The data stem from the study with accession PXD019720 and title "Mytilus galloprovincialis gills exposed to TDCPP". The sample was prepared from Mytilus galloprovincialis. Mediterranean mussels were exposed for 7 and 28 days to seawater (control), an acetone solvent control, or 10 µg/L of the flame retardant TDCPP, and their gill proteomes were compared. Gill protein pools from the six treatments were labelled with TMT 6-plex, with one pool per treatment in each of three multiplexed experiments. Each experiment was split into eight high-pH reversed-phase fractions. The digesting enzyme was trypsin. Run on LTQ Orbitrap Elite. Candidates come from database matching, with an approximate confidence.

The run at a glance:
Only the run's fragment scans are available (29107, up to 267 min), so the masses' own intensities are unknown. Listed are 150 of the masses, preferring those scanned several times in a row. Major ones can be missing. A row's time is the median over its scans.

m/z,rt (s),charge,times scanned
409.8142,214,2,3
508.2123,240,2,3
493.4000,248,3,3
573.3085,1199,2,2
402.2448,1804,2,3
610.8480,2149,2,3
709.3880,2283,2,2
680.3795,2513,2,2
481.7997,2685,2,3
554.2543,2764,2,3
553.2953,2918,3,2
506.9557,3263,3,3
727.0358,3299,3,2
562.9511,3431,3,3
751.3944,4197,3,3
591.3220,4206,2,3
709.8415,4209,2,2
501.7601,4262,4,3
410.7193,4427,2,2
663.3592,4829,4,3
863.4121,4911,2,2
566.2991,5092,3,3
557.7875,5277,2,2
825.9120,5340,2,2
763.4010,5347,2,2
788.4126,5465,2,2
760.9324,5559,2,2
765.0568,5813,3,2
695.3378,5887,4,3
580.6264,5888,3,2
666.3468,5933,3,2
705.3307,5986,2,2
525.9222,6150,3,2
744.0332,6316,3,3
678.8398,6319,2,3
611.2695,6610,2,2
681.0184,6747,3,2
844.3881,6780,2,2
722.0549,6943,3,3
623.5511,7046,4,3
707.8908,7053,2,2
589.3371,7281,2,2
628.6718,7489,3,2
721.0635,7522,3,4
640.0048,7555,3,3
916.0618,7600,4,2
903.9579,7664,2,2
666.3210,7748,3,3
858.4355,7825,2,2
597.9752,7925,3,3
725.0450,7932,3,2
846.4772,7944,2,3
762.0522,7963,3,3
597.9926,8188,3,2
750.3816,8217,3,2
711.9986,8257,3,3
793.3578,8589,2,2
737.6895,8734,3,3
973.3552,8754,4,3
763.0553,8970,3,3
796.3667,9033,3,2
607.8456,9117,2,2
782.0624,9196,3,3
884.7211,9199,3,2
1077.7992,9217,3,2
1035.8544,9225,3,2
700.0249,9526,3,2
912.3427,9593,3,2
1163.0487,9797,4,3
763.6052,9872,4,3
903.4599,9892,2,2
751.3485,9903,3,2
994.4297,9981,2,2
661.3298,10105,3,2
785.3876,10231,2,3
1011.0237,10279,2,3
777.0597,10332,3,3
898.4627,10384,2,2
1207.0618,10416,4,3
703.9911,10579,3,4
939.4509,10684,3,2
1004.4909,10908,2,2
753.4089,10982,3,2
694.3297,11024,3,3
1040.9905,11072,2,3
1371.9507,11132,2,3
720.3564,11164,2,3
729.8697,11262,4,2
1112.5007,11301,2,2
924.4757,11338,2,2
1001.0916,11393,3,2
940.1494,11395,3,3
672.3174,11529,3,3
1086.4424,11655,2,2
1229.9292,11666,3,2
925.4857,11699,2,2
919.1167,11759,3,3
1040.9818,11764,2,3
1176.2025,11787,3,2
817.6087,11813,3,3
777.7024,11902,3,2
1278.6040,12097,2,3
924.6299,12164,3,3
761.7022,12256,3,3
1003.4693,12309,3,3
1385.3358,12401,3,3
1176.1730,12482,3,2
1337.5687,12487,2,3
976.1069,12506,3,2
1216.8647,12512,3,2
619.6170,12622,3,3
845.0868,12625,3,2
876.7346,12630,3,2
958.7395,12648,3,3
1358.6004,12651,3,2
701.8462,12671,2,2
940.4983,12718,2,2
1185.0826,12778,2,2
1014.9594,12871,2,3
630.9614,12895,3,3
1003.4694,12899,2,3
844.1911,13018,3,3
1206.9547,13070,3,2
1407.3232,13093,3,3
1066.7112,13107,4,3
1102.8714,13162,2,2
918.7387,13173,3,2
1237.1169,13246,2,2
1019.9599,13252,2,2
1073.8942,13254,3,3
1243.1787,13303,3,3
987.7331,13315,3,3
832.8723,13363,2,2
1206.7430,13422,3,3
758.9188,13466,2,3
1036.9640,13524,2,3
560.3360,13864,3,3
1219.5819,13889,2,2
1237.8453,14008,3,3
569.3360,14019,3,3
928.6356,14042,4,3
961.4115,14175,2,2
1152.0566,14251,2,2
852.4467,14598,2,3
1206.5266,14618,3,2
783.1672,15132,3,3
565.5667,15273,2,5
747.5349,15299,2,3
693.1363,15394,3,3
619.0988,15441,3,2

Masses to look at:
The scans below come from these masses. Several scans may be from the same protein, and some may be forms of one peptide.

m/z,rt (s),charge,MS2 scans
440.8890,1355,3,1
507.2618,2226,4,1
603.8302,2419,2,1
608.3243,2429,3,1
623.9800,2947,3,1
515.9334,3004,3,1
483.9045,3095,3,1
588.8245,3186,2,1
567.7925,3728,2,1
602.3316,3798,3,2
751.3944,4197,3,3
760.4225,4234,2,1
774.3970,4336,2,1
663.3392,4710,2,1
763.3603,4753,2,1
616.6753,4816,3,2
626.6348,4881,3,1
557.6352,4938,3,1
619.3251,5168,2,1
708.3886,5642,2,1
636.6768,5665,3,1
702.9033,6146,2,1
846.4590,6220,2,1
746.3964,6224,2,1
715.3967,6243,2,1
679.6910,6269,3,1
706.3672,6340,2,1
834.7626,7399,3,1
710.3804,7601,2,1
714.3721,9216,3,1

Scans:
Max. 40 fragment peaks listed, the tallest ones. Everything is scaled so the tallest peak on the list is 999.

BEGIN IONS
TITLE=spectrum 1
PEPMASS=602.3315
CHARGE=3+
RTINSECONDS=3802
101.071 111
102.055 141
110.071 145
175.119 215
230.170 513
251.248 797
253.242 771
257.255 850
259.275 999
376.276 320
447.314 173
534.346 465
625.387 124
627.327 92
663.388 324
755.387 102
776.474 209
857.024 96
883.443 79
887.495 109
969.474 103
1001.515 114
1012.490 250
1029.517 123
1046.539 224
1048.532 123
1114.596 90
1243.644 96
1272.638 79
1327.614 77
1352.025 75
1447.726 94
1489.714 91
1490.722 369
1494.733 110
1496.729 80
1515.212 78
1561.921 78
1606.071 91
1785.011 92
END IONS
Interpretation: (+229.16)-EREQQELESAK(+229.16)
Conf.: 95%
Alternative assignments: nothing close
Protein: 26S proteasome regulatory subunit RPN3 (MGAL_10B088474, A0A8B6GHX0)
Annotation: 101.071 -> imm Q | 102.055 -> imm E | 230.170 -> intact tag | 376.276 -> y1 | 447.314 -> y2 | 534.346 -> y3 | 627.327 -> b3-17 | 663.388 -> y4 | 755.387 -> b4-17 | 776.474 -> y5 | 883.443 -> b5-17 | 1012.490 -> b6-17 | 1029.517 -> b6

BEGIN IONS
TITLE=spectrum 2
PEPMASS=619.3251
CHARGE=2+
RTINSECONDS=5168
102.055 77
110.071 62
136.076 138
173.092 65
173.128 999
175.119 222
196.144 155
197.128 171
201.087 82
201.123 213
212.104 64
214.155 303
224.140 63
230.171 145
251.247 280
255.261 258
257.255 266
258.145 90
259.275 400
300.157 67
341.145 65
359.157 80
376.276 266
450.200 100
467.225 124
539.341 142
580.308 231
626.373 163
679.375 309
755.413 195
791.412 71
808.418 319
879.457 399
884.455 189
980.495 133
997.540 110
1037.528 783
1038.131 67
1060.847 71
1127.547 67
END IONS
Interpretation: SLGTAEVIYER
Conf.: 99%
Alternative assignments: nothing close
Protein: THO complex subunit 4 (MGAL_10B069846, A0A8B6CH34)
Annotation: 102.055 -> imm E | 136.076 -> imm Y | 173.092 -> int. TA | 173.128 -> a2 | 175.119 -> y1 | 201.087 -> int. AE | 201.123 -> b2 | 258.145 -> b3 | 300.157 -> int. AEV | 359.157 -> int. GTAE | 450.200 -> y3-17 | 467.225 -> y3 | 580.308 -> y4 | 679.375 -> y5 | 808.418 -> y6 | 879.457 -> y7 | 980.495 -> y8 | 1037.528 -> y9

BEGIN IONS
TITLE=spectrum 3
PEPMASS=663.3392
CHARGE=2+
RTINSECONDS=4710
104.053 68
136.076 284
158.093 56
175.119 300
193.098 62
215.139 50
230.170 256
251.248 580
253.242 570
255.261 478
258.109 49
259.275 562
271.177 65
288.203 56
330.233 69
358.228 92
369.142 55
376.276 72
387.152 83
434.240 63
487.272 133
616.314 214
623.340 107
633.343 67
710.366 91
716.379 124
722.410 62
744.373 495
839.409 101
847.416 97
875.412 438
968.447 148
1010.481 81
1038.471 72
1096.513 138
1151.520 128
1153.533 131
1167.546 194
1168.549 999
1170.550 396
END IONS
Interpretation: (+229.16)-QEEQMYLR
Conf.: 99%
Alternative assignments: nothing close
Protein: Cilia- and flagella-associated protein 53 (MGAL_10B045798, A0A8B6BL13)
Annotation: 104.053 -> imm M | 136.076 -> imm Y | 158.093 -> y1-17 | 175.119 -> y1 | 230.170 -> intact tag | 271.177 -> y2-17 | 288.203 -> y2 | 330.233 -> a1 | 358.228 -> b1 | 369.142 -> int. EEQ-18 | 387.152 -> int. EEQ | 434.240 -> y3-17 | 487.272 -> b2 | 616.314 -> b3 | 710.366 -> y5 | 716.379 -> a4 | 744.373 -> b4 | 839.409 -> y6 | 847.416 -> a5 | 875.412 -> b5 | 968.447 -> y7 | 1010.481 -> a6 | 1038.471 -> b6

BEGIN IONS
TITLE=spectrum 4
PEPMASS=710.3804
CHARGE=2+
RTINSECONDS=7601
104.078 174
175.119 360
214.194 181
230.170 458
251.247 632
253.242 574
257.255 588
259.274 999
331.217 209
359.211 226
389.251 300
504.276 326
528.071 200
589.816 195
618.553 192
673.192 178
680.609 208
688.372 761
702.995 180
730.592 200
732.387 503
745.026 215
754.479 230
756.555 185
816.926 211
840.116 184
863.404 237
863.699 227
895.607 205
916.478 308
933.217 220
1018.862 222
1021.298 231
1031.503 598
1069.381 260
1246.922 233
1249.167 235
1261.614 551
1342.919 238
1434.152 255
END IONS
Interpretation: (+229.16)-ELTDIDDITR
Conf.: 98%
Alternative assignments: nothing close
Protein: B box-type domain-containing protein (MGAL_10B024173, A0A8B6HAZ9)
Annotation: 175.119 -> y1 | 230.170 -> intact tag | 331.217 -> a1 | 359.211 -> b1 | 389.251 -> y3 | 504.276 -> y4 | 688.372 -> b4 | 732.387 -> y6 | 916.478 -> b6 | 1031.503 -> b7

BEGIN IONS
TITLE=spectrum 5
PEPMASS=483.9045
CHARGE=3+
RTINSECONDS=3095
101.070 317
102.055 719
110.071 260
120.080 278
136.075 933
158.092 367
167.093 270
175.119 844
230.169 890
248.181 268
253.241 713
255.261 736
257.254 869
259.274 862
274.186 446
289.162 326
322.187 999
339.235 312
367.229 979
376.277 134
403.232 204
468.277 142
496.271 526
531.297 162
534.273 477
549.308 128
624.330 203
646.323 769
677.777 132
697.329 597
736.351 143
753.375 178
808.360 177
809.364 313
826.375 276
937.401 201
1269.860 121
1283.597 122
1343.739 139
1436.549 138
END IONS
Interpretation: (+229.16)-HEQEYMEVR
Conf.: 99%
Alternative assignments: nothing close
Protein: p24 family protein beta-1 (MGAL_10B033489, A0A8B6CIC8)
Annotation: 101.070 -> imm Q | 102.055 -> imm E | 110.071 -> imm H | 136.075 -> imm Y | 158.092 -> y1-17 | 175.119 -> y1 | 230.169 -> intact tag | 274.186 -> y2 | 339.235 -> a1 | 367.229 -> b1 | 403.232 -> y3 | 468.277 -> a2 | 496.271 -> b2 | 534.273 -> y4 | 624.330 -> b3 | 697.329 -> y5 | 736.351 -> b4-17 | 753.375 -> b4 | 808.360 -> y6-18 | 826.375 -> y6 | 937.401 -> y7-17

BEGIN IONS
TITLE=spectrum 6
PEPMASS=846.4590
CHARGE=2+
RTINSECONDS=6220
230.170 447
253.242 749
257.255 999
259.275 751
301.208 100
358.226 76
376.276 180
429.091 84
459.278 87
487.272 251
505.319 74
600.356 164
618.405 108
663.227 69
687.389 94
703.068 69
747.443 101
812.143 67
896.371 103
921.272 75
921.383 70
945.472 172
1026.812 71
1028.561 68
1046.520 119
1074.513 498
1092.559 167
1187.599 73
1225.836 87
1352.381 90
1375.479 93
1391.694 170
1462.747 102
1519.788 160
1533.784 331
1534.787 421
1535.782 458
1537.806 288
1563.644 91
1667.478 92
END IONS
Interpretation: (+229.16)-AGELSEEEIEK(+229.16)
Conf.: 99%
Alternative assignments: nothing close
Protein: Small ribosomal subunit protein uS13 (MGAL_10B015393, A0A8B6G0N3)
Annotation: 230.170 -> intact tag | 301.208 -> b1 | 358.226 -> b2 | 376.276 -> y1 | 459.278 -> a3 | 487.272 -> b3 | 505.319 -> y2 | 600.356 -> b4 | 618.405 -> y3 | 687.389 -> b5 | 747.443 -> y4 | 945.472 -> b7 | 1046.520 -> a8 | 1074.513 -> b8 | 1092.559 -> y7 | 1187.599 -> b9

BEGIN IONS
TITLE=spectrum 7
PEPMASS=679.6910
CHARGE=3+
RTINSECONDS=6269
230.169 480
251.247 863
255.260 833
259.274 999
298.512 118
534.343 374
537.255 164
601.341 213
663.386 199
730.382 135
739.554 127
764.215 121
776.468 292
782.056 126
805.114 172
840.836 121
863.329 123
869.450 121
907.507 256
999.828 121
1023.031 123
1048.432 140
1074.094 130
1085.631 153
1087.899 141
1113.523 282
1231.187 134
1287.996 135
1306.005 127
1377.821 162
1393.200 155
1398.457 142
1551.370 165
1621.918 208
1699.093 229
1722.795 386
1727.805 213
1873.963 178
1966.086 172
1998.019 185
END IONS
Interpretation: (+229.16)-ELEEREDMLEASK(+229.16)
Conf.: 99%
Alternative assignments: nothing close
Protein: Outer dense fiber protein 2 (MGAL_10B014479, A0A8B6FSY5)
Annotation: 230.169 -> intact tag | 534.343 -> y3 | 601.341 -> b3 | 663.386 -> y4 | 730.382 -> b4 | 776.468 -> y5 | 869.450 -> b5-17 | 907.507 -> y6 | 1113.523 -> b7-17

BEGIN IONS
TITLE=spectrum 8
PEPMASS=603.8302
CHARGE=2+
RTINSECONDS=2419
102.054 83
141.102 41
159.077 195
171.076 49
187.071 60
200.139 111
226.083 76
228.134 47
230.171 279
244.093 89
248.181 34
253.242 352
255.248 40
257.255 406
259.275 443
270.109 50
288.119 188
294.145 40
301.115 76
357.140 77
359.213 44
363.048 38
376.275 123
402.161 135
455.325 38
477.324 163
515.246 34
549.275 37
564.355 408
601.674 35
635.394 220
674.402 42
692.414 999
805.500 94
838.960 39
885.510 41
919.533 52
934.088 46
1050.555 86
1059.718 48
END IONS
Interpretation: TGENIGASTK(+229.16)
Conf.: 99%
Alternative assignments: nothing close
Protein: PLAT domain-containing protein (MGAL_10B034120, A0A8B6ER29)
Annotation: 102.054 -> imm E | 159.077 -> b2 | 187.071 -> int. GE | 200.139 -> int. NI-28 | 226.083 -> int. EN-18 | 228.134 -> int. NI | 230.171 -> intact tag | 244.093 -> int. EN | 270.109 -> b3-18 | 288.119 -> b3 | 301.115 -> int. GEN | 376.275 -> y1 | 402.161 -> b4 | 477.324 -> y2 | 515.246 -> b5 | 564.355 -> y3 | 635.394 -> y4 | 674.402 -> y5-18 | 692.414 -> y5 | 805.500 -> y6 | 919.533 -> y7

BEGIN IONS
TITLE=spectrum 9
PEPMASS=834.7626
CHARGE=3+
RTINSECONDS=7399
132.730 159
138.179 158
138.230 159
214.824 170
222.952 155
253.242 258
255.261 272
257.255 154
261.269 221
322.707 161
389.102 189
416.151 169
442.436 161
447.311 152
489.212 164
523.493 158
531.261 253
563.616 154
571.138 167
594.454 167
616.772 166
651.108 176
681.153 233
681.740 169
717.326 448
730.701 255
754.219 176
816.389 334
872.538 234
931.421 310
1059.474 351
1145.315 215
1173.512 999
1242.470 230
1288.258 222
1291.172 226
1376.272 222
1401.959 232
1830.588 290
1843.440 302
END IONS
Interpretation: (+229.16)-GEDGEVDQNPIALNAADTSK(+229.16)
Conf.: 90%
Alternative assignments: nothing close
Protein: non-specific serine/threonine protein kinase (MGAL_10B009719, A0A8B6DTD9)
Annotation: 531.261 -> b3 | 717.326 -> b5 | 816.389 -> b6 | 931.421 -> b7 | 1059.474 -> b8 | 1173.512 -> b9

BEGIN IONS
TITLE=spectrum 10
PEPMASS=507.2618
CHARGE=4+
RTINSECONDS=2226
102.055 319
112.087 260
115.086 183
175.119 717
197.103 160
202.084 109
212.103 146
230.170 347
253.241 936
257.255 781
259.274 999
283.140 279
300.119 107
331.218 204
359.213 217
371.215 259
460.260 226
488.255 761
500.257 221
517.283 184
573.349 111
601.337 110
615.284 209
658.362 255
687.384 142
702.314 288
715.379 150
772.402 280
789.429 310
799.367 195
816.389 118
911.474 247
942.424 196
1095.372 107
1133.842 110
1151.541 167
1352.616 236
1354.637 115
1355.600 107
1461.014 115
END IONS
Interpretation: (+229.16)-EELGGGRPGGAPSDEGRR
Conf.: 99%
Alternative assignments: nothing close
Protein: Eukaryotic translation initiation factor 3 subunit A (MGAL_10B047468, A0A8B6EYI6)
Annotation: 102.055 -> imm E | 112.087 -> imm R-17 | 175.119 -> y1 | 212.103 -> int. PGG | 230.170 -> intact tag | 283.140 -> int. PGGA | 300.119 -> int. PSD | 331.218 -> y2 | 359.213 -> b1 | 371.215 -> y3-17 | 460.260 -> a2 | 488.255 -> b2 | 500.257 -> y4-17 | 517.283 -> y4 | 573.349 -> a3 | 601.337 -> b3 | 615.284 -> y5-17 | 658.362 -> b4 | 687.384 -> a5 | 702.314 -> y6-17 | 715.379 -> b5 | 772.402 -> b6 | 799.367 -> y7-17 | 816.389 -> y7 | 911.474 -> b7-17

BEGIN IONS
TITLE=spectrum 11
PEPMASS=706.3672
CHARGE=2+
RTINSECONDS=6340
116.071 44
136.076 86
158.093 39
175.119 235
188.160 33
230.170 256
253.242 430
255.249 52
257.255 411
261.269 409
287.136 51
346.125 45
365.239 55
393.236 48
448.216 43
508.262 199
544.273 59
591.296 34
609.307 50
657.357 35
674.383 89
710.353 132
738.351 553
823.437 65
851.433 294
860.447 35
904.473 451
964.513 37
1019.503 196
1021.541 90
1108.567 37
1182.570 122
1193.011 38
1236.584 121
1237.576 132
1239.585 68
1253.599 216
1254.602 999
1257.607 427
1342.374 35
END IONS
Interpretation: (+229.16)-YDTEILGSER
Conf.: 99%
Alternative assignments: nothing close
Protein: Outer dense fiber protein 2 (MGAL_10B014479, A0A8B6FSY5)
Annotation: 136.076 -> imm Y | 158.093 -> y1-17 | 175.119 -> y1 | 230.170 -> intact tag | 287.136 -> y2-17 | 346.125 -> int. DTE | 365.239 -> a1 | 393.236 -> b1 | 448.216 -> y4 | 508.262 -> b2 | 544.273 -> y5-17 | 591.296 -> b3-18 | 609.307 -> b3 | 657.357 -> y6-17 | 674.383 -> y6 | 710.353 -> a4 | 738.351 -> b4 | 823.437 -> a5 | 851.433 -> b5 | 904.473 -> y8 | 964.513 -> b6 | 1019.503 -> y9 | 1021.541 -> b7 | 1108.567 -> b8

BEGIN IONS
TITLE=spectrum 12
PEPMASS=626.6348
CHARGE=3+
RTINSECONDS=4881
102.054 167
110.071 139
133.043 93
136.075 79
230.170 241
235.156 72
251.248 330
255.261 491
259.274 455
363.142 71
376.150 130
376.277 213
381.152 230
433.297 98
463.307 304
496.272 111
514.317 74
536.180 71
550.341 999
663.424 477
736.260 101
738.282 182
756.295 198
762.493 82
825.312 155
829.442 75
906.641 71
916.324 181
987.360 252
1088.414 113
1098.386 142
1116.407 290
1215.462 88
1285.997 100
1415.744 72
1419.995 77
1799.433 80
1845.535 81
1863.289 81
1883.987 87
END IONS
Interpretation: ENHPYDC(+57.02)AEVISSK(+229.16)
Conf.: 99%
Alternative assignments: nothing close
Protein: Periplasmic divalent cation tolerance protein (MGAL_10B025491, A0A8B6HSX7)
Annotation: 102.054 -> a1 | 110.071 -> imm H | 133.043 -> imm C(cam) | 136.075 -> imm Y | 230.170 -> intact tag | 363.142 -> b3-18 | 376.150 -> int. PYD | 376.277 -> y1 | 381.152 -> b3 | 463.307 -> y2 | 536.180 -> int. PYDC(+57.02) | 550.341 -> y3 | 663.424 -> y4 | 736.260 -> int. PYDC(+57.02)AE | 738.282 -> b6-18 | 756.295 -> b6 | 762.493 -> y5 | 916.324 -> b7 | 987.360 -> b8 | 1088.414 -> a9 | 1098.386 -> b9-18 | 1116.407 -> b9 | 1215.462 -> b10

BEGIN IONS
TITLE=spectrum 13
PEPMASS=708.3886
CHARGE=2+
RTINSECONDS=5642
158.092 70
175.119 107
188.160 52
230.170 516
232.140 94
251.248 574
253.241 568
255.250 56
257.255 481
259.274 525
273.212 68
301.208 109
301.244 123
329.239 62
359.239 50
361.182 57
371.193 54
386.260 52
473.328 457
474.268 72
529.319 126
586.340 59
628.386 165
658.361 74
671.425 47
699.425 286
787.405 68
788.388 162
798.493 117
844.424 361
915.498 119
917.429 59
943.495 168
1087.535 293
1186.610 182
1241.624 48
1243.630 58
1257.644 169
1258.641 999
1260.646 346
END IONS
Interpretation: (+229.16)-VGLEAVQEEGR
Conf.: 99%
Alternative assignments: nothing close
Protein: PLAT domain-containing protein (MGAL_10B034120, A0A8B6ER29)
Annotation: 158.092 -> y1-17 | 175.119 -> y1 | 230.170 -> intact tag | 232.140 -> y2 | 301.244 -> a1 | 329.239 -> b1 | 361.182 -> y3 | 371.193 -> int. GLEA | 386.260 -> b2 | 628.386 -> b4 | 671.425 -> a5 | 699.425 -> b5 | 788.388 -> y7 | 798.493 -> b6 | 917.429 -> y8 | 1087.535 -> y10

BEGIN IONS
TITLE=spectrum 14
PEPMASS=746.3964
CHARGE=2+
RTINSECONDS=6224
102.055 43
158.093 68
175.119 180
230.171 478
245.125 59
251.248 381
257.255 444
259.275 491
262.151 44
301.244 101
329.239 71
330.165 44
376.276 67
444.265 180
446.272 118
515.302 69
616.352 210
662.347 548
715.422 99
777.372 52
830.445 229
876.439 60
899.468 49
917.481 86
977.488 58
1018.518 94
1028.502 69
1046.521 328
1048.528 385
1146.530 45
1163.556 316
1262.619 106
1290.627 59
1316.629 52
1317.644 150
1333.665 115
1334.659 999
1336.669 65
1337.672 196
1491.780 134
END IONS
Interpretation: (+229.16)-VDATVDSELASR
Conf.: 99%
Alternative assignments: nothing close
Protein: Protein disulfide-isomerase (MGAL_10B042352, A0A8B6BL85)
Annotation: 102.055 -> imm E | 158.093 -> y1-17 | 175.119 -> y1 | 230.171 -> intact tag | 245.125 -> y2-17 | 262.151 -> y2 | 301.244 -> a1 | 329.239 -> b1 | 330.165 -> int. SEL | 444.265 -> b2 | 446.272 -> y4 | 515.302 -> b3 | 616.352 -> b4 | 662.347 -> y6 | 715.422 -> b5 | 777.372 -> y7 | 830.445 -> b6 | 876.439 -> y8 | 899.468 -> b7-18 | 917.481 -> b7 | 977.488 -> y9 | 1028.502 -> b8-18 | 1046.521 -> b8 | 1048.528 -> y10 | 1146.530 -> y11-17 | 1163.556 -> y11 | 1491.780 -> prec

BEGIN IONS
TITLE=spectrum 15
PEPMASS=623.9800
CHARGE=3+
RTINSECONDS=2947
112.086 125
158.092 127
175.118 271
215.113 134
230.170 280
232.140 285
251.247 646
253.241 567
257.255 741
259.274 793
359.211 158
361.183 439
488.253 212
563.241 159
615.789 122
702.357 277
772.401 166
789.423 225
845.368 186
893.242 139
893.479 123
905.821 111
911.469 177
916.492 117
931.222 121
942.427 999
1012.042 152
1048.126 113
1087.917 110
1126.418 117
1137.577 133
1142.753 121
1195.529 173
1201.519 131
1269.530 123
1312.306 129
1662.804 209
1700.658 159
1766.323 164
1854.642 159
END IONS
Compared with scan 10, this peptide measures about 156.10 Da lighter. Recurring here: that scan's b1, b2, b6 and y1. Moved by the same mass: scan 10's y4 to 361.183 (y3 here).
Interpretation: (+229.16)-EELGGGRPGGAPSDEGR
Conf.: 99%
Alternative assignments: nothing close
Protein: Eukaryotic translation initiation factor 3 subunit A (MGAL_10B047468, A0A8B6EYI6)
Annotation: 112.086 -> imm R-17 | 158.092 -> y1-17 | 175.118 -> y1 | 215.113 -> y2-17 | 230.170 -> intact tag | 232.140 -> y2 | 359.211 -> b1 | 361.183 -> y3 | 488.253 -> b2 | 563.241 -> y5 | 772.401 -> b6 | 845.368 -> y9 | 911.469 -> b7-17 | 942.427 -> y10 | 1195.529 -> y13-17

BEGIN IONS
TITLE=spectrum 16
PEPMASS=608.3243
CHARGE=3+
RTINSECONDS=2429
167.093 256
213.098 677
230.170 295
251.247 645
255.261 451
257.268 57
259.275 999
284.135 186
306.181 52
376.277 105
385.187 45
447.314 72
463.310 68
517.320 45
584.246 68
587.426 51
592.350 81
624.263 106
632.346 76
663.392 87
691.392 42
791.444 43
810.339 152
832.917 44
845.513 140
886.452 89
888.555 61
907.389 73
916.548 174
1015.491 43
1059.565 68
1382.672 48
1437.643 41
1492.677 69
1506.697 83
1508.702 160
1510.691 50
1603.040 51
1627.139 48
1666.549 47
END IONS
Interpretation: (+229.16)-STVDRDEQAESK(+229.16)
Conf.: 90%
Alternative assignments: nothing close
Protein: Uncharacterized protein (MGAL_10B082567, A0A8B6GAL4)
Annotation: 230.170 -> intact tag | 376.277 -> y1 | 463.310 -> y2 | 517.320 -> b3 | 592.350 -> y3 | 632.346 -> b4 | 663.392 -> y4 | 791.444 -> y5 | 886.452 -> b6-17 | 1015.491 -> b7-17

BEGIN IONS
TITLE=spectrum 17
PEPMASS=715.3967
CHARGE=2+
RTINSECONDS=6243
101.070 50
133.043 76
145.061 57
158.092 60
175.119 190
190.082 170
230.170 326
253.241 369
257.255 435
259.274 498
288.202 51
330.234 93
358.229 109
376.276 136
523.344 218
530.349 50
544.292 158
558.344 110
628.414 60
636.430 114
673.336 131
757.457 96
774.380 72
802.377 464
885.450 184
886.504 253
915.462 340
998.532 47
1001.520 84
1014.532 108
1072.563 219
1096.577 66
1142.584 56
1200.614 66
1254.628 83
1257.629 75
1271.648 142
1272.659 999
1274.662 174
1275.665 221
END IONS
Interpretation: (+229.16)-QADEELVQLR
Conf.: 99%
Alternative assignments: nothing close
Protein: Outer dense fiber protein 2 (MGAL_10B014479, A0A8B6FSY5)
Annotation: 101.070 -> imm Q | 158.092 -> y1-17 | 175.119 -> y1 | 230.170 -> intact tag | 288.202 -> y2 | 330.234 -> a1 | 358.229 -> b1 | 544.292 -> b3 | 628.414 -> y5 | 673.336 -> b4 | 757.457 -> y6 | 774.380 -> a5 | 802.377 -> b5 | 886.504 -> y7 | 915.462 -> b6 | 1001.520 -> y8 | 1014.532 -> b7 | 1072.563 -> y9 | 1142.584 -> b8

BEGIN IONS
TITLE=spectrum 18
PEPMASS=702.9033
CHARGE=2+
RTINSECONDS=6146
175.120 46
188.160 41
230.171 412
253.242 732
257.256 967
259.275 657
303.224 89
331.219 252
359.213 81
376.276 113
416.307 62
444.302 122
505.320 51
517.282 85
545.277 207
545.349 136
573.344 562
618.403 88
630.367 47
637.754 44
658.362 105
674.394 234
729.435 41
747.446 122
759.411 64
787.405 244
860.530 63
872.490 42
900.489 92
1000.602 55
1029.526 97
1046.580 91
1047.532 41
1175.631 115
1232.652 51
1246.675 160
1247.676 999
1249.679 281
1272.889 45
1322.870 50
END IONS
Interpretation: (+229.16)-EGEIELEK(+229.16)
Conf.: 99%
Alternative assignments: nothing close
Protein: Outer dense fiber protein 2 (MGAL_10B014479, A0A8B6FSY5)
Annotation: 230.171 -> intact tag | 331.219 -> a1 | 359.213 -> b1 | 376.276 -> y1 | 505.320 -> y2 | 517.282 -> a3 | 545.277 -> b3 | 618.403 -> y3 | 630.367 -> a4 | 658.362 -> b4 | 729.435 -> y4-18 | 747.446 -> y4 | 759.411 -> a5 | 787.405 -> b5 | 860.530 -> y5 | 872.490 -> a6 | 900.489 -> b6 | 1029.526 -> b7

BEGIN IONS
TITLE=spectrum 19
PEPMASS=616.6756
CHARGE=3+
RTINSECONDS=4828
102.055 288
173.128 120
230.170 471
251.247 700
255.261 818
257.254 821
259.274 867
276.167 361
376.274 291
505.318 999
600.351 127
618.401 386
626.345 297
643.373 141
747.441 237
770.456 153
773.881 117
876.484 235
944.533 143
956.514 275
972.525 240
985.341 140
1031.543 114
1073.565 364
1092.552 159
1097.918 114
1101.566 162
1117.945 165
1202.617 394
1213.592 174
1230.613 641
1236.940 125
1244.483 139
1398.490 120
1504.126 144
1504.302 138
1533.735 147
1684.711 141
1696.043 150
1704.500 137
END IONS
Relative to scan 6, the neutral mass is about 156.10 Da heavier. The peaks in common include that scan's y1, y2, y3, y4 and y7. Shifted by that mass: that scan's b3 to 643.373 (b4 here), b7 to 1101.566 (b8 here), b8 to 1230.613 (b9 here).
Interpretation: (+229.16)-RAGELSEEEIEK(+229.16)
Conf.: 99%
Alternative assignments: nothing close
Protein: Small ribosomal subunit protein uS13 (MGAL_10B015393, A0A8B6G0N3)
Annotation: 102.055 -> imm E | 230.170 -> intact tag | 376.274 -> y1 | 505.318 -> y2 | 618.401 -> y3 | 626.345 -> b4-17 | 643.373 -> b4 | 747.441 -> y4 | 876.484 -> y5 | 944.533 -> a7 | 972.525 -> b7 | 1092.552 -> y7 | 1101.566 -> b8 | 1202.617 -> a9 | 1213.592 -> b9-17 | 1230.613 -> b9

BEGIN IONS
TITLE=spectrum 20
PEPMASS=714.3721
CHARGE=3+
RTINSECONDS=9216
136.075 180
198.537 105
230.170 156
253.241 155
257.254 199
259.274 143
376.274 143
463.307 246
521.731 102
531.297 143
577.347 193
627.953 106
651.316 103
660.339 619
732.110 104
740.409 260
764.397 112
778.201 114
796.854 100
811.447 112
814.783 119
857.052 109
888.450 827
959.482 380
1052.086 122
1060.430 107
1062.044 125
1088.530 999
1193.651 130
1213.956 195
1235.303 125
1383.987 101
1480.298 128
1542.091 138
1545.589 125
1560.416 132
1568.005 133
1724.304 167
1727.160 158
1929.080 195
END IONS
Interpretation: (+229.16)-TAEELDAELEAYNSK(+229.16)
Conf.: 99%
Alternative assignments: nothing close
Protein: THO complex subunit 4 (MGAL_10B069846, A0A8B6CH34)
Annotation: 136.075 -> imm Y | 230.170 -> intact tag | 376.274 -> y1 | 463.307 -> y2 | 531.297 -> b3 | 577.347 -> y3 | 660.339 -> b4 | 740.409 -> y4 | 811.447 -> y5 | 888.450 -> b6 | 959.482 -> b7 | 1088.530 -> b8

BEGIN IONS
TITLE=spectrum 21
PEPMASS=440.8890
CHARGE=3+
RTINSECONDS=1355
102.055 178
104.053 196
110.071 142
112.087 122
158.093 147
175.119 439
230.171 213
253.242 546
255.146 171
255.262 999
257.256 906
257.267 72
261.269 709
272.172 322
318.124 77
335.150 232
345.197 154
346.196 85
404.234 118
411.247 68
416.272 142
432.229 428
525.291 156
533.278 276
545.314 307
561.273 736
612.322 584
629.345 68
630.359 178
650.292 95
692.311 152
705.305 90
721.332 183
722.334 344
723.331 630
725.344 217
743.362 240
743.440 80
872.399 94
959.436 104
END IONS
Interpretation: (+229.16)-DSEMSNRPR
Conf.: 99%
Alternative assignments: nothing close
Protein: Cysteine and glycine-rich protein (MGAL_10B051568, A0A8B6HEV7)
Annotation: 102.055 -> imm E | 104.053 -> imm M | 112.087 -> imm R-17 | 158.093 -> y1-17 | 175.119 -> y1 | 230.171 -> intact tag | 255.146 -> y2-17 | 272.172 -> y2 | 345.197 -> b1 | 404.234 -> a2 | 411.247 -> y3-17 | 432.229 -> b2 | 525.291 -> y4-17 | 533.278 -> a3 | 561.273 -> b3 | 612.322 -> y5-17 | 629.345 -> y5 | 692.311 -> b4 | 743.362 -> y6-17 | 872.399 -> y7-17 | 959.436 -> y8-17

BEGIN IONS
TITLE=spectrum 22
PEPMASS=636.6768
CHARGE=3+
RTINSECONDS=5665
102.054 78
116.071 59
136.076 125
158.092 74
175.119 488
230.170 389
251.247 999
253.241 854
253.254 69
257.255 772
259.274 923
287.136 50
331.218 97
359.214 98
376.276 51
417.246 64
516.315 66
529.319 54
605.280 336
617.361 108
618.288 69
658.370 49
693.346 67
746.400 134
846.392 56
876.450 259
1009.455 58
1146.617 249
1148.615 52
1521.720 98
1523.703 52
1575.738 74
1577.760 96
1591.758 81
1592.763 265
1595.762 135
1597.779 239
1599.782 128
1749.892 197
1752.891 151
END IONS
Interpretation: (+229.16)-EMDAK(+229.16)EETVLER
Conf.: 99%
Alternative assignments: nothing close
Protein: Cilia- and flagella-associated protein 53 (MGAL_10B045798, A0A8B6BL13)
Annotation: 102.054 -> imm E | 158.092 -> y1-17 | 175.119 -> y1 | 230.170 -> intact tag | 287.136 -> y2-17 | 331.218 -> a1 | 359.214 -> b1 | 417.246 -> y3 | 516.315 -> y4 | 605.280 -> b3 | 617.361 -> y5 | 746.400 -> y6

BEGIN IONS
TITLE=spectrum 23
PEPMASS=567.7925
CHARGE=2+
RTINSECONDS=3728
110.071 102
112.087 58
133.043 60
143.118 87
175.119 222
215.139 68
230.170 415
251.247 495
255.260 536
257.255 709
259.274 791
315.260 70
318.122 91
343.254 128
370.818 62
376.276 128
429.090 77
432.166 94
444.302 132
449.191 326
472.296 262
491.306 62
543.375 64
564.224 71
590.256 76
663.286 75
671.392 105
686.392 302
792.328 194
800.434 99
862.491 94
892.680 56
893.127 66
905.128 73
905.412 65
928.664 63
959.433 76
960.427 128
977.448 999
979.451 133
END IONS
Interpretation: (+229.16)-LEVDNC(+57.02)R
Conf.: 99%
Alternative assignments: nothing close
Protein: Neurotransmitter-gated ion-channel ligand-binding domain-containing protein (MGAL_10B029571, A0A8B6G723)
Annotation: 112.087 -> imm R-17 | 133.043 -> imm C(cam) | 175.119 -> y1 | 230.170 -> intact tag | 315.260 -> a1 | 318.122 -> y2-17 | 343.254 -> b1 | 432.166 -> y3-17 | 444.302 -> a2 | 449.191 -> y3 | 472.296 -> b2 | 543.375 -> a3 | 564.224 -> y4 | 663.286 -> y5 | 686.392 -> b4 | 792.328 -> y6 | 800.434 -> b5

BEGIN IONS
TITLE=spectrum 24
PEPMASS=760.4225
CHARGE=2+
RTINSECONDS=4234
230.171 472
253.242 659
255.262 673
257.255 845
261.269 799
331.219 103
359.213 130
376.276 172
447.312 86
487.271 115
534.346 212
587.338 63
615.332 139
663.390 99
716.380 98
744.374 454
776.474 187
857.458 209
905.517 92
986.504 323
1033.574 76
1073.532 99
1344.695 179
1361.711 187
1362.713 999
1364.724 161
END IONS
Against scan 1, this peptide measures about 285.14 Da lighter. The peaks in common include that scan's y1, y2, y3, y4 and y5. Moved by the same mass: scan 1's b6 to 744.374 (b4 here).
Interpretation: (+229.16)-EQQELESAK(+229.16)
Conf.: 99%
Alternative assignments: nothing close
Protein: 26S proteasome regulatory subunit RPN3 (MGAL_10B088474, A0A8B6GHX0)
Annotation: 230.171 -> intact tag | 331.219 -> a1 | 359.213 -> b1 | 376.276 -> y1 | 447.312 -> y2 | 487.271 -> b2 | 534.346 -> y3 | 587.338 -> a3 | 615.332 -> b3 | 663.390 -> y4 | 716.380 -> a4 | 744.374 -> b4 | 776.474 -> y5 | 857.458 -> b5 | 905.517 -> y6 | 986.504 -> b6 | 1033.574 -> y7 | 1073.532 -> b7

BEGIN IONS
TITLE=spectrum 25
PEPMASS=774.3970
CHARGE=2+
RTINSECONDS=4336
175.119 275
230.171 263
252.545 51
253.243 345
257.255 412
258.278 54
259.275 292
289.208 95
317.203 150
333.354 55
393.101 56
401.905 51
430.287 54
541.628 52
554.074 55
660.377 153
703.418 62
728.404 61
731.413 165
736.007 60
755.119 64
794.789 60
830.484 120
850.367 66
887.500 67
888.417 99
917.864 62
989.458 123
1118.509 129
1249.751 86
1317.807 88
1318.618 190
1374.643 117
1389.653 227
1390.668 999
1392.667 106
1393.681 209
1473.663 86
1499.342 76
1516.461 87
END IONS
Interpretation: (+229.16)-SIETAVGQNEDR
Conf.: 99%
Alternative assignments: nothing close
Protein: Leucine-rich repeat-containing protein 45 (MGAL_10B000143, A0A8B6BX41)
Annotation: 175.119 -> y1 | 230.171 -> intact tag | 289.208 -> a1 | 317.203 -> b1 | 430.287 -> b2 | 660.377 -> b4 | 703.418 -> a5 | 731.413 -> b5 | 830.484 -> b6 | 887.500 -> b7 | 888.417 -> y8 | 989.458 -> y9 | 1118.509 -> y10

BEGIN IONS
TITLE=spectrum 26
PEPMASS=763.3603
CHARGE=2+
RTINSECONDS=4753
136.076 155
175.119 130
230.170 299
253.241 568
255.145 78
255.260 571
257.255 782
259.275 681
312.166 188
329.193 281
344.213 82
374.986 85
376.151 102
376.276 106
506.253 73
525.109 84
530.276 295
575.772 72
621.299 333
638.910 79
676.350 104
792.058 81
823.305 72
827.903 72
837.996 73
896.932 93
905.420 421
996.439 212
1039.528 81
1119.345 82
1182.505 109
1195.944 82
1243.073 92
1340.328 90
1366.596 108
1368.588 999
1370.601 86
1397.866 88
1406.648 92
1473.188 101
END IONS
Interpretation: (+229.16)-NGEPYDYEGPR
Conf.: 99%
Alternative assignments: nothing close
Protein: Protein disulfide-isomerase (MGAL_10B042352, A0A8B6BL85)
Annotation: 136.076 -> imm Y | 175.119 -> y1 | 230.170 -> intact tag | 255.145 -> y2-17 | 312.166 -> y3-17 | 329.193 -> y3 | 344.213 -> b1 | 376.151 -> int. PYD | 530.276 -> b3 | 621.299 -> y5 | 905.420 -> b6 | 996.439 -> y8 | 1182.505 -> y10

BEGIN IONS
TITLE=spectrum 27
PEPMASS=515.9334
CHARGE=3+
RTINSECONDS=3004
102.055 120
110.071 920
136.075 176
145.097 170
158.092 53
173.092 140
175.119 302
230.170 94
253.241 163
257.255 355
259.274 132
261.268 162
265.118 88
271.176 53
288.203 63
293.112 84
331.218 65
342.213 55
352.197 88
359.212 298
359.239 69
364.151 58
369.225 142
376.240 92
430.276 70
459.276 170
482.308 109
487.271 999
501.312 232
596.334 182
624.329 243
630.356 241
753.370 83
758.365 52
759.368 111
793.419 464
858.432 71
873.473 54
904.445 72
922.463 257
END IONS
Interpretation: (+229.16)-EQHEYEAAAIR
Conf.: 99%
Alternative assignments: nothing close
Protein: Outer dense fiber protein 2 (MGAL_10B014479, A0A8B6FSY5)
Annotation: 102.055 -> imm E | 110.071 -> imm H | 136.075 -> imm Y | 158.092 -> y1-17 | 175.119 -> y1 | 230.170 -> intact tag | 265.118 -> int. EY-28 | 271.176 -> y2-17 | 288.203 -> y2 | 293.112 -> int. EY | 331.218 -> a1 | 342.213 -> y3-17 | 359.212 -> b1 | 359.239 -> y3 | 364.151 -> int. YEA | 430.276 -> y4 | 459.276 -> a2 | 487.271 -> b2 | 501.312 -> y5 | 596.334 -> a3 | 624.329 -> b3 | 630.356 -> y6 | 753.370 -> b4 | 793.419 -> y7 | 904.445 -> y8-18 | 922.463 -> y8

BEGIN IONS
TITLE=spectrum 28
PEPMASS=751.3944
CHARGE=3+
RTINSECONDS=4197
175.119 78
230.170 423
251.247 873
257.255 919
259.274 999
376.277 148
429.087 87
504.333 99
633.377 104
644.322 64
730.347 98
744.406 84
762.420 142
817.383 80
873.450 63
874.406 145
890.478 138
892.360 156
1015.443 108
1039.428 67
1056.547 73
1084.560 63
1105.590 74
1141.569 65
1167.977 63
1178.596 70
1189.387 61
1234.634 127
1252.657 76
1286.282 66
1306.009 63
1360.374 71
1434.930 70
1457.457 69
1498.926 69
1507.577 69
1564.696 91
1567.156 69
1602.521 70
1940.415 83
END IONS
Interpretation: (+229.16)-EK(+229.16)EEMEQQEEQK(+229.16)
Conf.: 99%
Alternative assignments: nothing close
Protein: Eukaryotic translation initiation factor 3 subunit A (MGAL_10B047468, A0A8B6EYI6)
Annotation: 230.170 -> intact tag | 376.277 -> y1 | 504.333 -> y2 | 633.377 -> y3 | 744.406 -> y4-18 | 762.420 -> y4 | 873.450 -> y5-17 | 890.478 -> y5 | 1105.590 -> b5 | 1234.634 -> b6

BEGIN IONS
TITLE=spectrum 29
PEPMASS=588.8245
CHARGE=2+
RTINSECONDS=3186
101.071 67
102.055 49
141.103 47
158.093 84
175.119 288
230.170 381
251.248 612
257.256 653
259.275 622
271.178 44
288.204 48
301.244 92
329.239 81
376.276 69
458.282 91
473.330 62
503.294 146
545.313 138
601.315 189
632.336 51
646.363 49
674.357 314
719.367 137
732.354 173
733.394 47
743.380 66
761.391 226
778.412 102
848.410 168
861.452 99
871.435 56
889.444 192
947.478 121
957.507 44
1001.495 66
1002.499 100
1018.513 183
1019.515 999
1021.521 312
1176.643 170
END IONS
Interpretation: (+229.16)-VESESQLR
Conf.: 99%
Alternative assignments: nothing close
Protein: BCL2-associated athanogene 6 (MGAL_10B069681, A0A8B6G586)
Annotation: 101.071 -> imm Q | 102.055 -> imm E | 158.093 -> y1-17 | 175.119 -> y1 | 230.170 -> intact tag | 271.178 -> y2-17 | 288.204 -> y2 | 301.244 -> a1 | 329.239 -> b1 | 458.282 -> b2 | 503.294 -> y4 | 545.313 -> b3 | 632.336 -> y5 | 646.363 -> a4 | 674.357 -> b4 | 719.367 -> y6 | 733.394 -> a5 | 743.380 -> b5-18 | 761.391 -> b5 | 848.410 -> y7 | 861.452 -> a6 | 871.435 -> b6-18 | 889.444 -> b6 | 1176.643 -> prec

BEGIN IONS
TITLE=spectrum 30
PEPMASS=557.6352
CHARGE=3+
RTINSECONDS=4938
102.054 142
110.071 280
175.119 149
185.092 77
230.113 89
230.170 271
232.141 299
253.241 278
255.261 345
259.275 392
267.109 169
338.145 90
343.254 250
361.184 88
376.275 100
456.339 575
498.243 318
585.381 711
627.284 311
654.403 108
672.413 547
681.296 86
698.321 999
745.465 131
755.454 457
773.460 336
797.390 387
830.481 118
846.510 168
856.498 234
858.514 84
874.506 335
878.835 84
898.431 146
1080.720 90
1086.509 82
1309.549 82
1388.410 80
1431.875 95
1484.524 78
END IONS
Interpretation: (+229.16)-LLESTTVAEHEGR
Conf.: 99%
Alternative assignments: nothing close
Protein: Cysteine and glycine-rich protein (MGAL_10B051568, A0A8B6HEV7)
Annotation: 102.054 -> imm E | 110.071 -> imm H | 175.119 -> y1 | 230.170 -> intact tag | 232.141 -> y2 | 267.109 -> int. EH | 338.145 -> int. AEH | 343.254 -> b1 | 361.184 -> y3 | 456.339 -> b2 | 498.243 -> y4 | 585.381 -> b3 | 627.284 -> y5 | 654.403 -> b4-18 | 672.413 -> b4 | 681.296 -> y6-17 | 698.321 -> y6 | 745.465 -> a5 | 755.454 -> b5-18 | 773.460 -> b5 | 797.390 -> y7 | 846.510 -> a6 | 856.498 -> b6-18 | 874.506 -> b6 | 898.431 -> y8 | 1086.509 -> y10

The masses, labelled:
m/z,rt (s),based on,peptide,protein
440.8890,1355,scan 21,(+229.16)-DSEMSNRPR,Cysteine and glycine-rich protein (A0A8B6HEV7)
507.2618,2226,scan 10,(+229.16)-EELGGGRPGGAPSDEGRR,Eukaryotic translation initiation factor 3 subunit A (A0A8B6EYI6)
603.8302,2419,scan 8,TGENIGASTK(+229.16),PLAT domain-containing protein (A0A8B6ER29)
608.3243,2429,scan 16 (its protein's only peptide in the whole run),(+229.16)-STVDRDEQAESK(+229.16),Uncharacterized protein (A0A8B6GAL4) (rests on one peptide)
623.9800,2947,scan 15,(+229.16)-EELGGGRPGGAPSDEGR,Eukaryotic translation initiation factor 3 subunit A (A0A8B6EYI6)
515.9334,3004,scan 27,(+229.16)-EQHEYEAAAIR,Outer dense fiber protein 2 (A0A8B6FSY5)
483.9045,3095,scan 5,(+229.16)-HEQEYMEVR,p24 family protein beta-1 (A0A8B6CIC8)
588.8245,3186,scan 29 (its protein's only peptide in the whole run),(+229.16)-VESESQLR,BCL2-associated athanogene 6 (A0A8B6G586) (rests on one peptide)
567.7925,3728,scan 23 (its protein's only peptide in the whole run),(+229.16)-LEVDNC(+57.02)R,Neurotransmitter-gated ion-channel ligand-binding domain-containing protein (A0A8B6G723) (rests on one peptide)
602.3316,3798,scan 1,(+229.16)-EREQQELESAK(+229.16),26S proteasome regulatory subunit RPN3 (A0A8B6GHX0)
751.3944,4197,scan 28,(+229.16)-EK(+229.16)EEMEQQEEQK(+229.16),Eukaryotic translation initiation factor 3 subunit A (A0A8B6EYI6)
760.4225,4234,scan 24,(+229.16)-EQQELESAK(+229.16),26S proteasome regulatory subunit RPN3 (A0A8B6GHX0)
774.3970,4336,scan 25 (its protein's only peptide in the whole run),(+229.16)-SIETAVGQNEDR,Leucine-rich repeat-containing protein 45 (A0A8B6BX41) (rests on one peptide)
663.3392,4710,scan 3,(+229.16)-QEEQMYLR,Cilia- and flagella-associated protein 53 (A0A8B6BL13)
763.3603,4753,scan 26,(+229.16)-NGEPYDYEGPR,Protein disulfide-isomerase (A0A8B6BL85)
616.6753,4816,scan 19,(+229.16)-RAGELSEEEIEK(+229.16),Small ribosomal subunit protein uS13 (A0A8B6G0N3)
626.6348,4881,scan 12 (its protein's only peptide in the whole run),ENHPYDC(+57.02)AEVISSK(+229.16),Periplasmic divalent cation tolerance protein (A0A8B6HSX7) (rests on one peptide)
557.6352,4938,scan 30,(+229.16)-LLESTTVAEHEGR,Cysteine and glycine-rich protein (A0A8B6HEV7)
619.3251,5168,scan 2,SLGTAEVIYER,THO complex subunit 4 (A0A8B6CH34)
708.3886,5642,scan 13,(+229.16)-VGLEAVQEEGR,PLAT domain-containing protein (A0A8B6ER29)
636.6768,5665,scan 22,(+229.16)-EMDAK(+229.16)EETVLER,Cilia- and flagella-associated protein 53 (A0A8B6BL13)
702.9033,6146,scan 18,(+229.16)-EGEIELEK(+229.16),Outer dense fiber protein 2 (A0A8B6FSY5)
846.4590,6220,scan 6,(+229.16)-AGELSEEEIEK(+229.16),Small ribosomal subunit protein uS13 (A0A8B6G0N3)
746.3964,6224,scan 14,(+229.16)-VDATVDSELASR,Protein disulfide-isomerase (A0A8B6BL85)
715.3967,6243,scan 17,(+229.16)-QADEELVQLR,Outer dense fiber protein 2 (A0A8B6FSY5)
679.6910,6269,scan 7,(+229.16)-ELEEREDMLEASK(+229.16),Outer dense fiber protein 2 (A0A8B6FSY5)
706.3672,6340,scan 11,(+229.16)-YDTEILGSER,Outer dense fiber protein 2 (A0A8B6FSY5)
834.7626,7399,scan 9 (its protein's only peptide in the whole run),(+229.16)-GEDGEVDQNPIALNAADTSK(+229.16),non-specific serine/threonine protein kinase (A0A8B6DTD9) (rests on one peptide)
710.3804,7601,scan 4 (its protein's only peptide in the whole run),(+229.16)-ELTDIDDITR,B box-type domain-containing protein (A0A8B6HAZ9) (rests on one peptide)
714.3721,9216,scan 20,(+229.16)-TAEELDAELEAYNSK(+229.16),THO complex subunit 4 (A0A8B6CH34)

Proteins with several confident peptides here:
- Scans 1 and 24: 2 peptides of 26S proteasome regulatory subunit RPN3 (MGAL_10B088474, A0A8B6GHX0). These scans cover residues 519-529 of its 540 residues.
- Scans 2 and 20: 2 peptides of THO complex subunit 4 (MGAL_10B069846, A0A8B6CH34). These scans cover residues 161-171 and 272-286 of its 290 residues.
- Scans 3 and 22: 2 peptides of Cilia- and flagella-associated protein 53 (MGAL_10B045798, A0A8B6BL13). These scans cover residues 251-270 of its 657 residues.
- Scans 6 and 19: 2 peptides of Small ribosomal subunit protein uS13 (MGAL_10B015393, A0A8B6G0N3). These scans cover residues 55-66 of its 423 residues.
- Scans 7, 11, 17, 18 and 27: 5 peptides of Outer dense fiber protein 2 (MGAL_10B014479, A0A8B6FSY5). These scans cover residues 150-162, 205-214, 286-296, 552-561 and 605-612 of its 849 residues.
- Scans 8 and 13: 2 peptides of PLAT domain-containing protein (MGAL_10B034120, A0A8B6ER29). These scans cover residues 375-384 and 647-657 of its 918 residues.
- Scans 10, 15 and 28: 3 peptides of Eukaryotic translation initiation factor 3 subunit A (MGAL_10B047468, A0A8B6EYI6). These scans cover residues 586-597 and 870-887 of its 921 residues.
- Scans 14 and 26: 2 peptides of Protein disulfide-isomerase (MGAL_10B042352, A0A8B6BL85). These scans cover residues 121-131 and 211-222 of its 617 residues.
- Scans 21 and 30: 2 peptides of Cysteine and glycine-rich protein (MGAL_10B051568, A0A8B6HEV7). These scans cover residues 44-56 and 93-101 of its 184 residues.